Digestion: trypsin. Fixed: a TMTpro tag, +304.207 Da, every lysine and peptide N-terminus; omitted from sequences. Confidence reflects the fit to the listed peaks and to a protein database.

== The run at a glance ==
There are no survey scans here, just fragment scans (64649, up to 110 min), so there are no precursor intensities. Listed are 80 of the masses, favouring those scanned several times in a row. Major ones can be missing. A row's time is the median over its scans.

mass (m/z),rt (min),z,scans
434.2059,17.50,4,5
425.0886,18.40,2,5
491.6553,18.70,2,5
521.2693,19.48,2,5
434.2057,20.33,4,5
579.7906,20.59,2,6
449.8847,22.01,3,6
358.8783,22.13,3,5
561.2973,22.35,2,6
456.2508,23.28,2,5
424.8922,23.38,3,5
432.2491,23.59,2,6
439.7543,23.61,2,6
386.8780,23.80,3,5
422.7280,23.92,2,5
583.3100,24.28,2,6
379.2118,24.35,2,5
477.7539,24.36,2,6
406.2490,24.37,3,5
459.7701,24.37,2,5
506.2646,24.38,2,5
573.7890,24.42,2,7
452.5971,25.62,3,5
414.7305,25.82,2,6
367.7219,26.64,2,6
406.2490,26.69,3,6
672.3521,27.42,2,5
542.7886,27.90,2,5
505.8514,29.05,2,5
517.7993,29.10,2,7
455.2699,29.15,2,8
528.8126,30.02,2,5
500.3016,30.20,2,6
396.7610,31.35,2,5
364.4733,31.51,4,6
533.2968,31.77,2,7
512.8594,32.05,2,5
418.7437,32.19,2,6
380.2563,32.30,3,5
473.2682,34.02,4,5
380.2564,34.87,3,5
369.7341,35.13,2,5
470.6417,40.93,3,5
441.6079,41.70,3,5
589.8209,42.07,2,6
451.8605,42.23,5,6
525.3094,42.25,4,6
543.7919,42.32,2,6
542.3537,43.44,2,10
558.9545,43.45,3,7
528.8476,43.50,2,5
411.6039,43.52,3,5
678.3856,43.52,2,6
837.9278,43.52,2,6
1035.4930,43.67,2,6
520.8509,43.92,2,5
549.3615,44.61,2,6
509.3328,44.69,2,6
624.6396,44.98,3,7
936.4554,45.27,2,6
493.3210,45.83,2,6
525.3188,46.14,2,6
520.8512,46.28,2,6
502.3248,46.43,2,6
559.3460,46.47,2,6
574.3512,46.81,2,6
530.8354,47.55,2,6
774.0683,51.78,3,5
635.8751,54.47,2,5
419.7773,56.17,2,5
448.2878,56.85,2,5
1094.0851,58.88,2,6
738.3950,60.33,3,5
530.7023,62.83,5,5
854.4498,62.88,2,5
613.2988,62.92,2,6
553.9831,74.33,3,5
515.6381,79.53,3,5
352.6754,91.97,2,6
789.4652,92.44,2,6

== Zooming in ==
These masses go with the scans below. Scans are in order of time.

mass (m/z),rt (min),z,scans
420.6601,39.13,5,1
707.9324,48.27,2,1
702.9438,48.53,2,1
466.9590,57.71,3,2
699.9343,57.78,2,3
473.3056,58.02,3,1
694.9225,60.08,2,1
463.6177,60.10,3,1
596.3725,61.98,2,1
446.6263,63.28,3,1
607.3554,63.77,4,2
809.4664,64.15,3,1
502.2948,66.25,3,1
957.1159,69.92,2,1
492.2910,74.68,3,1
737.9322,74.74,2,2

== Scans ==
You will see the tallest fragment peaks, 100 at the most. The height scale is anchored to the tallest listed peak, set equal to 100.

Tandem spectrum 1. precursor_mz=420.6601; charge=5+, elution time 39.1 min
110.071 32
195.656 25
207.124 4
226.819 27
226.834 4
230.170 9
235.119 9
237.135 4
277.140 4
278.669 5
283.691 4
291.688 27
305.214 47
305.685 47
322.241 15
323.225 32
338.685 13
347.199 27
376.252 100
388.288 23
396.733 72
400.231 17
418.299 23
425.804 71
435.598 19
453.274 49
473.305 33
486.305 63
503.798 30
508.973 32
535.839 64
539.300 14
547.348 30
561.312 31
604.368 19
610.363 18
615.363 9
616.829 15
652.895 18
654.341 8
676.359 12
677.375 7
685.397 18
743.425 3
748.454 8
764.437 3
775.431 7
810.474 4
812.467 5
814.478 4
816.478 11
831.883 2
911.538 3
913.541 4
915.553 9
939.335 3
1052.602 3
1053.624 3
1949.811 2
Putative IDs: {"IKQDTIVHRPQR": "high"}
Explained peaks:
ion	m/z
y6++	396.733
b2++	425.804
y7++	453.274
intact tag	305.214
imm H	110.071
y9++	561.312
b4++	547.348
y8++	503.798
y5++	347.199
b1	418.299
y3	400.231
y10-NH3++	616.829
y4-NH3	539.300
y5-NH3++	338.685
y5-NH3	676.359
y6-NH3	775.431
y4++	278.669

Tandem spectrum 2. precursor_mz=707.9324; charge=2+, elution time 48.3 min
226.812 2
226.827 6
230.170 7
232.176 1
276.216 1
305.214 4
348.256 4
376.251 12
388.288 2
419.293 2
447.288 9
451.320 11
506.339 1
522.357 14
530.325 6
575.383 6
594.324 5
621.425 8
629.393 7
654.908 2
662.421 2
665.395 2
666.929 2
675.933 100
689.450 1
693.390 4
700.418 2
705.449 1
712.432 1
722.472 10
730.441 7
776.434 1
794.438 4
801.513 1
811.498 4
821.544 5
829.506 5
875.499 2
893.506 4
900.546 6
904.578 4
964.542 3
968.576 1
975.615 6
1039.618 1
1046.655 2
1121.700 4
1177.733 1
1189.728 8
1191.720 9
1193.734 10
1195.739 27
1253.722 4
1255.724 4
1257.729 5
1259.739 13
Putative IDs: {"AAM[+15.9949]VTVAK": "high"}
Explained peaks:
ion	m/z
p-CH4SO++	675.933
y2	522.357
b1	376.251
y1	451.320
y4	722.472
b2	447.288
y3	621.425
b4-CH4SO	629.393
b5-CH4SO	730.441
y7-CH4SO	975.615
b3-CH4SO	530.325
b7-CH4SO	900.546
b3	594.324
y5	821.544
b6-CH4SO	829.506
a1	348.256
intact tag	305.214
b4	693.390
y6-CH4SO	904.578
b6	893.506
b5	794.438
b7	964.542
a2	419.293
b6-H2O	875.499
a4	665.395
y7	1039.618
y4-NH3	705.449
y6	968.576
b5-H2O	776.434

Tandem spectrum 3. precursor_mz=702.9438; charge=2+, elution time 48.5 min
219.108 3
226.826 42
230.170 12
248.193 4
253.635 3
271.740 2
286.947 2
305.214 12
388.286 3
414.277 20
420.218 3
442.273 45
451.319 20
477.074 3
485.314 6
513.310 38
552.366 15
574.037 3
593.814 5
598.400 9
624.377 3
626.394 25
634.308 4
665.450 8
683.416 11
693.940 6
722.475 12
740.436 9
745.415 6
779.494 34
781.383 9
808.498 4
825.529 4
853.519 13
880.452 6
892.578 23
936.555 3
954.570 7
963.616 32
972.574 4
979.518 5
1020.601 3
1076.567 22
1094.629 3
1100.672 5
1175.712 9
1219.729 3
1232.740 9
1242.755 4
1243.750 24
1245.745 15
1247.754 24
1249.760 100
Putative IDs: {"HALGGLTK": "high"}
Explained peaks:
ion	m/z
b1	442.273
b2	513.310
y5	779.494
y7	963.616
b3	626.394
y6	892.578
a1	414.277
y1	451.319
y2	552.366
b6	853.519
y4	722.475
intact tag	305.214
b4	683.416
b5	740.436
a3	598.400
y3	665.450
b7	954.570
p-H2O++	693.940
a2	485.314
a6	825.529
b7-H2O	936.555

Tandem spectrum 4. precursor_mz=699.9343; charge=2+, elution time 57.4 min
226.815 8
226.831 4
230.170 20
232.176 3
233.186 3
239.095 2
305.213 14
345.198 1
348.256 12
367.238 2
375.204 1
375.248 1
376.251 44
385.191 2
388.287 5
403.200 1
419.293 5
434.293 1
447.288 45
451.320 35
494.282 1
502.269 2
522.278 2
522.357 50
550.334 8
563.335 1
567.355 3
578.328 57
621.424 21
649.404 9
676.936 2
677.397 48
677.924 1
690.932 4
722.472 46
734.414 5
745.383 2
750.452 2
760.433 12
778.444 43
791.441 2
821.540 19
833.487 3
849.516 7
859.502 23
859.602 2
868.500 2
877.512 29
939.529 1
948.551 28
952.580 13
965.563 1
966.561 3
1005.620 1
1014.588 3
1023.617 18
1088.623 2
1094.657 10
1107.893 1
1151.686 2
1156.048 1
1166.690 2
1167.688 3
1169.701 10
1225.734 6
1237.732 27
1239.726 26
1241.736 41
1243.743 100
Relative to scan 2, this peptide measures about 16.00 Da lighter. Shared peaks include that scan's b1, b2, y1, y2, y3, y4 and y5. Moved by the same mass: scan 2's b3 to 578.328, b4 to 677.397, b5 to 778.444, b6 to 877.512, b7 to 948.551.
Putative IDs: {"AAMVTVAK": "high"}
Explained peaks:
ion	m/z
b3	578.328
y2	522.357
b4	677.397
y4	722.472
b2	447.288
b1	376.251
b5	778.444
y1	451.320
b6	877.512
b7	948.551
b6-H2O	859.502
y3	621.424
y5	821.540
y7	1023.617
intact tag	305.213
y6	952.580
b5-H2O	760.433
a1	348.256
a4	649.404
a3	550.334
a6	849.516
a2	419.293
p-H2O++	690.932
a5	750.452
int. AMVT	403.200
y1-NH3	434.293

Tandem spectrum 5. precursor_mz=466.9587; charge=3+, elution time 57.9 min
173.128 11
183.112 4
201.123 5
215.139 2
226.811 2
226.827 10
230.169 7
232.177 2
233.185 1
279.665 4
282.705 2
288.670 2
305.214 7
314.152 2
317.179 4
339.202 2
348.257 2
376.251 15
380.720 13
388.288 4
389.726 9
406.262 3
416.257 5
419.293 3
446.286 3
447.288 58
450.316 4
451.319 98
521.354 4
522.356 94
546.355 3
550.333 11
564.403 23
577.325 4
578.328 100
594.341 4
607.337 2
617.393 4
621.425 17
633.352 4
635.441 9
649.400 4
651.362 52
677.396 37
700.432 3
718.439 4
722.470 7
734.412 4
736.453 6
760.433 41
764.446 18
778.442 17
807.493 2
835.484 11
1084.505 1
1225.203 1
The same neutral mass as scan 4, in a different charge state and at about the same time. The peaks in common include scan 4's b2, b3, b4, b5, y1, y2, y3 and y4.
Putative IDs: {"AAMVTVAK": "high"}
Explained peaks:
ion	m/z
b3	578.328
y1	451.319
y2	522.356
b2	447.288
b5-H2O	760.433
b4	677.396
b5	778.442
y3	621.425
b1	376.251
int. VT-CO	173.128
a3	550.333
intact tag	305.214
y4	722.470
int. VT	201.123
a4	649.400
int. VT-H2O	183.112
a2	419.293
a1	348.257

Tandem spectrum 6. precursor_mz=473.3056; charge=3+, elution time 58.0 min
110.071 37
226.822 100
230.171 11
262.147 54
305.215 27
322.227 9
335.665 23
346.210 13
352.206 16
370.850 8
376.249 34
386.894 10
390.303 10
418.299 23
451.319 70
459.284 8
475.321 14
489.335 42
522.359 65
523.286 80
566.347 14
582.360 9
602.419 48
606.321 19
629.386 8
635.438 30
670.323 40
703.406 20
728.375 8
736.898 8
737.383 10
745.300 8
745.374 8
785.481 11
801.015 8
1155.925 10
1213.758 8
Putative IDs: {"IAIIHDK": "high"}
Explained peaks:
ion	m/z
y1	451.319
b3	602.419
b2	489.335
imm H	110.071
intact tag	305.215
b1	418.299
y3	703.406
y3++	352.206
y2	566.347
a1	390.303

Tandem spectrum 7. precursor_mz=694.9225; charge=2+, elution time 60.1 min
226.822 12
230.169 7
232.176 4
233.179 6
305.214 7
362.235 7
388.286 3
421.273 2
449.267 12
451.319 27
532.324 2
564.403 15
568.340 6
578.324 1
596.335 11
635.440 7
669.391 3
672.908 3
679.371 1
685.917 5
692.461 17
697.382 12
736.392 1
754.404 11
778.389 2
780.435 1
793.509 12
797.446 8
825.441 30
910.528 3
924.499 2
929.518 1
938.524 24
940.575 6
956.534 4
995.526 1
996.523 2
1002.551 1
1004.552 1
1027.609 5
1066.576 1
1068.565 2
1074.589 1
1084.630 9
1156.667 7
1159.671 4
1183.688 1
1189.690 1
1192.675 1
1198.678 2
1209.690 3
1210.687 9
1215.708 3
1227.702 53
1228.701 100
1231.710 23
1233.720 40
Putative IDs: {"GSFTGALK": "high"}
Explained peaks:
ion	m/z
b6	825.441
y1	451.319
b7	938.524
y4	692.461
y2	564.403
y5	793.509
b2	449.267
b4	697.382
b5	754.404
b3	596.335
a6	797.446
b1	362.235
y3	635.440
intact tag	305.214
a3	568.340
y6	940.575
y7	1027.609
p-H2O++	685.917
a7	910.528
a4	669.391
a2	421.273
b4-H2O	679.371
b5-H2O	736.392
b3-H2O	578.324

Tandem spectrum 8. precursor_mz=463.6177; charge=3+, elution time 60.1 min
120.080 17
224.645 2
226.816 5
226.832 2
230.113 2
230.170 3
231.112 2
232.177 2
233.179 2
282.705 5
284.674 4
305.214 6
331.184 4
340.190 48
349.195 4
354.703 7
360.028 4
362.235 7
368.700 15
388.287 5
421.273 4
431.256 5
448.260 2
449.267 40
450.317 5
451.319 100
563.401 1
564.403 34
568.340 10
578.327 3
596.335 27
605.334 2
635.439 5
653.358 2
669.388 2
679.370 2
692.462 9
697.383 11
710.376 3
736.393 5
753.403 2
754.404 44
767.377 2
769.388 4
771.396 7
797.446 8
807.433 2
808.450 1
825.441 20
The same neutral mass as scan 7, at another charge and at about the same time. Recurring here: that scan's b3, b4, b5, b6, y1, y2, y3 and y4.
Putative IDs: {"GSFTGALK": "high"}
Explained peaks:
ion	m/z
y1	451.319
b5	754.404
b2	449.267
y2	564.403
b3	596.335
b6	825.441
imm F	120.080
b4	697.383
a3	568.340
y4	692.462
a6	797.446
b1	362.235
intact tag	305.214
y2++	282.705
y3	635.439
b2-H2O	431.256
b5-H2O	736.393
a2	421.273
b3-H2O	578.327
a4	669.388
b6-H2O	807.433
b4-H2O	679.370
int. TGA	230.113

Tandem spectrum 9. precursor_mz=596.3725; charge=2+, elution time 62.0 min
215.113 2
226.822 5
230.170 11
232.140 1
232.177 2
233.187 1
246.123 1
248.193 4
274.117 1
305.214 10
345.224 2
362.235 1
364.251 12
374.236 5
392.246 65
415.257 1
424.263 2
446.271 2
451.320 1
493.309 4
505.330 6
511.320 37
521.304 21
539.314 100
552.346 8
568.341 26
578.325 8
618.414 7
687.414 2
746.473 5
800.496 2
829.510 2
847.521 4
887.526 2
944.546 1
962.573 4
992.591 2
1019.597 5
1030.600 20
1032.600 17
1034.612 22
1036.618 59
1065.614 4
Putative IDs: {"SLIQTIGR": "high"}
Explained peaks:
ion	m/z
b1	392.246
a1	364.251
intact tag	305.214
b3	618.414
b2	505.330
b4	746.473
b5	847.521
y6	687.414
b5-H2O	829.510
y7	800.496
y4	446.271
y3	345.224
y2-NH3	215.113
y2	232.140

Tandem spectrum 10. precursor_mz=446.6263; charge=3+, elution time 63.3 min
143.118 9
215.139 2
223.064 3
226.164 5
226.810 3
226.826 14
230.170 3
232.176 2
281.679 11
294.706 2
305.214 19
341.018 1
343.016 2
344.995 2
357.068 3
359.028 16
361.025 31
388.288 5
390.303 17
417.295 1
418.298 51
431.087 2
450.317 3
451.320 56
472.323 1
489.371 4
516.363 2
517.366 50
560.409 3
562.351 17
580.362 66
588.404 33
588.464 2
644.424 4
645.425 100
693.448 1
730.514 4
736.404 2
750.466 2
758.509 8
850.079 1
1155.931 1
Putative IDs: {"IVAGIEK": "low", "LVAGLEK": "low", "IVAGLEK": "very low"}
These differ only by I and L, which have the same mass.
Explained peaks, assuming the first:
ion	m/z
b4	645.425
y2	580.362
y1	451.320
b1	418.298
b2	517.366
b3	588.404
intact tag	305.214
a1	390.303
y2-H2O	562.351
y2-H2O++	281.679
b5	758.509
y1++	226.164
a5	730.514
a2	489.371
a3	560.409
y4	750.466
y3	693.448

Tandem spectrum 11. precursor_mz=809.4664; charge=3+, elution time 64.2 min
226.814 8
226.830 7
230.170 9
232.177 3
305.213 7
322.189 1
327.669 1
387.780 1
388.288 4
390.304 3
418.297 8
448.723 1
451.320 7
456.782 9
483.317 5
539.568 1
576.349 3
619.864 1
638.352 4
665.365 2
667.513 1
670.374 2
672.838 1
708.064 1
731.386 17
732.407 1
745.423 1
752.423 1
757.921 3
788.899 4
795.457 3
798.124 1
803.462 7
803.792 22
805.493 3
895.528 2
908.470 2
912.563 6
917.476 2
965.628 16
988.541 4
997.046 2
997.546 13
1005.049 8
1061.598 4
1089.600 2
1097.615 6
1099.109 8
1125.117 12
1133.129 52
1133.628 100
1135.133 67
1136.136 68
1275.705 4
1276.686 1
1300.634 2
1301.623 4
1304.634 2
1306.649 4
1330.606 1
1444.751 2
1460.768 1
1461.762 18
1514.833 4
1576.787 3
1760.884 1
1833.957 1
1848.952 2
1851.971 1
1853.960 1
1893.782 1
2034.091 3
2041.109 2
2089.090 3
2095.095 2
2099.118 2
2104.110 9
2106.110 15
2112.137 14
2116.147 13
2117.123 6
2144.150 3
Putative IDs: {"IKDGESFESAFRK": "high"}
Explained peaks:
ion	m/z
p-NH3+++	803.792
y10	1461.762
y10++	731.386
b3	965.628
y5++	456.782
y12++	1005.049
b1	418.297
y1	451.320
intact tag	305.213
p-H2O+++	803.462
y5	912.563
b3++	483.317
y8	1275.705
y8++	638.352
b12++	988.541
b8	1514.833
y11++	788.899
y11	1576.787
a1	390.304
b5++	576.349
b8++	757.921
y5-NH3	895.528
y10-NH3	1444.751
y12+++	670.374
b6++	619.864

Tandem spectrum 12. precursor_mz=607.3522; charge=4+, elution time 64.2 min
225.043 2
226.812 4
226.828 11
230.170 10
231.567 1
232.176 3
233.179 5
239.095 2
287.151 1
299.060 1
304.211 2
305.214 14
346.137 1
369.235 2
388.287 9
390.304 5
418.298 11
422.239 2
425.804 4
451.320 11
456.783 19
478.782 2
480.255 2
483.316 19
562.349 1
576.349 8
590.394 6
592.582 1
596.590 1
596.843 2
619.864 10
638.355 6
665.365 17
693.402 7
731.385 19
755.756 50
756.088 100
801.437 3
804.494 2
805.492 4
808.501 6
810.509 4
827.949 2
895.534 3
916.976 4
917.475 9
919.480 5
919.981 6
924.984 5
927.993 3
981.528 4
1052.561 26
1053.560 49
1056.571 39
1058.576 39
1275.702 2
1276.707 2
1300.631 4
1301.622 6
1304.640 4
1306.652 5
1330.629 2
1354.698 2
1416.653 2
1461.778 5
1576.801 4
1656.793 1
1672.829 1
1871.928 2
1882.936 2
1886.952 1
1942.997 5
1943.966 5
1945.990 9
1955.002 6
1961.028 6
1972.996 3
Same neutral mass as scan 11, at another charge and at about the same time. Recurring here: scan 11's b5++, b6++, y1, y5++, y8, y8++, y10++ and y11.
Putative IDs: {"IKDGESFESAFRK": "high"}
Explained peaks:
ion	m/z
b3++	483.316
y5++	456.783
y10++	731.385
intact tag	305.214
b1	418.298
y1	451.320
b6++	619.864
b5++	576.349
b7++	693.402
y8++	638.355
y2-NH3	590.394
y4-NH3	808.501
a1	390.304
b2++	425.804
y11	1576.801
b9++	801.437
y5-NH3	895.534
y8 iso1	1276.707
y3-NH3++	369.235
b10-H2O++	827.949
y8	1275.702
y2++	304.211

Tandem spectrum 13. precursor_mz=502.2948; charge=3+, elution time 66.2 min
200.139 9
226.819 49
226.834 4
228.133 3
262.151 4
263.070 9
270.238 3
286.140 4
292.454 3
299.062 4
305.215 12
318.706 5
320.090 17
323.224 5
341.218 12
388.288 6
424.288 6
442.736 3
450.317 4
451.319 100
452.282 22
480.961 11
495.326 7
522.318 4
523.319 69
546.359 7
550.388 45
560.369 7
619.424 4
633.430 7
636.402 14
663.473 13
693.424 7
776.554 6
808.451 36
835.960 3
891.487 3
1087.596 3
Putative IDs: {"FAIGDM[+15.9949]VK": "high"}
Explained peaks:
ion	m/z
y1	451.319
b2	523.319
y2	550.388
b5	808.451
b1	452.282
int. GDM[+15.9949]	320.090
b3	636.402
intact tag	305.215
p-CH4SO+++	480.961
int. DM[+15.9949]	263.070
b4	693.424
a2	495.326
a1	424.288
int. IGD	286.140
b6-CH4SO	891.487

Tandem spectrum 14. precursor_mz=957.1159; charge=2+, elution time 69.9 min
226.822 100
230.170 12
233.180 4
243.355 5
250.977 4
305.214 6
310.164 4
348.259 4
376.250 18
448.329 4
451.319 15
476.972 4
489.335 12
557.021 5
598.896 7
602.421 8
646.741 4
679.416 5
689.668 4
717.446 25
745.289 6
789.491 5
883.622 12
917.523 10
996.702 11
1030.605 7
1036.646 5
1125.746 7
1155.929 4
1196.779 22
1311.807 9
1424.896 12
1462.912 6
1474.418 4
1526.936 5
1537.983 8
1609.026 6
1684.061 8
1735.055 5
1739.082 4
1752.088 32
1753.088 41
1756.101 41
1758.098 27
Putative IDs: {"ALLDAELKK": "high"}
Explained peaks:
ion	m/z
b4	717.446
y5	1196.779
b1	376.250
y1	451.319
b2	489.335
y7	1424.896
y2	883.622
y3	996.702
b6	917.523
y6	1311.807
b3	602.421
y8	1537.983
y5++	598.896
y4	1125.746
b7	1030.605
b8	1462.912
intact tag	305.214
a1	348.259

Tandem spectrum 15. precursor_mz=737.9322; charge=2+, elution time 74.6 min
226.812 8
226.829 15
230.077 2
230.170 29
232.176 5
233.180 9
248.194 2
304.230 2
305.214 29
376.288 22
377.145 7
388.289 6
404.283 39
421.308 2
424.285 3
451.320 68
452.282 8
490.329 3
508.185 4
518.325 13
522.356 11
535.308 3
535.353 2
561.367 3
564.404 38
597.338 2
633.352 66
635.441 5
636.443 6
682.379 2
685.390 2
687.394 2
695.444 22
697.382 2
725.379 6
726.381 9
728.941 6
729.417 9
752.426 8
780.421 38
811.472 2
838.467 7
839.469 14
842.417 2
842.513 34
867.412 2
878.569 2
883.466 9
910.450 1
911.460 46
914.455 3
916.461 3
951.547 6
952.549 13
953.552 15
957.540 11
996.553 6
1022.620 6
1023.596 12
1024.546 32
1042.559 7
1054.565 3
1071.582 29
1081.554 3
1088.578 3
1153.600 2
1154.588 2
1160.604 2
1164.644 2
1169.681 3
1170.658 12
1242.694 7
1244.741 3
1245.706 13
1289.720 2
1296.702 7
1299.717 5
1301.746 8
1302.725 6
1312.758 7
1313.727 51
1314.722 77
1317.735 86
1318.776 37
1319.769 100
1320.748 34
Putative IDs: {"VNDFMLK": "high"}
Explained peaks:
ion	m/z
y1	451.320
b3	633.352
b5	911.460
b1	404.283
b4	780.421
y2	564.404
y4	842.513
b6	1024.546
y6	1071.582
intact tag	305.214
y3	695.444
a1	376.288
b2	518.325
y5	957.540
a5	883.466
p-NH3++	729.417
a4	752.426
int. NDF	377.145
a6	996.553
int. NDFM	508.185
a2	490.329
y6-NH3	1054.565
Further peaks fit a co-eluting peptide: FGSELLAK/2 at m/z 736.95, with y2 522.356, y3 635.441, b4 725.379, b5 838.467, b6 951.547

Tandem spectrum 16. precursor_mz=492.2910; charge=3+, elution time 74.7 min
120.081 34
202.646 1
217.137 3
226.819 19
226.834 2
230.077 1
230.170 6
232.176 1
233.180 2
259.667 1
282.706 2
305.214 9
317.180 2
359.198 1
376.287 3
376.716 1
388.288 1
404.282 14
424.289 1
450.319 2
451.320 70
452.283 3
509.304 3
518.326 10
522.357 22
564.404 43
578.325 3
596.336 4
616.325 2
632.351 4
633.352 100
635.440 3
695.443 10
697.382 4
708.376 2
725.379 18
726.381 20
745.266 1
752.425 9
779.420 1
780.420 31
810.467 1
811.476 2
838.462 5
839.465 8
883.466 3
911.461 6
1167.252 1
Same neutral mass as scan 15, in a different charge state and at about the same time. Shared peaks include that scan's b1, b2, b3, b4, b5, y1, y2 and y3.
Putative IDs: {"VNDFMLK": "high"}
Explained peaks:
ion	m/z
b3	633.352
y1	451.320
y2	564.404
imm F	120.081
b4	780.420
b1	404.282
y3	695.443
b2	518.326
a4	752.425
intact tag	305.214
b5	911.461
a1	376.287
a5	883.466
b3-NH3	616.325
y2++	282.706
int. ND	230.077

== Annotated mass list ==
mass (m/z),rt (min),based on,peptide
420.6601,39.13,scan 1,IKQDTIVHRPQR
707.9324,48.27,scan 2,AAM[+15.9949]VTVAK
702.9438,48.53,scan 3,HALGGLTK
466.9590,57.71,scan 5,AAMVTVAK
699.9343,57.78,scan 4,AAMVTVAK
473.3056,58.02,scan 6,IAIIHDK
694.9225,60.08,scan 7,GSFTGALK
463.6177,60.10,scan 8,GSFTGALK
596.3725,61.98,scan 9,SLIQTIGR
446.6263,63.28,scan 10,IVAGIEK (I or L uncertain)
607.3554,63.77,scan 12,IKDGESFESAFRK
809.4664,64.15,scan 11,IKDGESFESAFRK
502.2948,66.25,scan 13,FAIGDM[+15.9949]VK
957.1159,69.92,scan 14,ALLDAELKK
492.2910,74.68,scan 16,VNDFMLK
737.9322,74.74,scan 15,VNDFMLK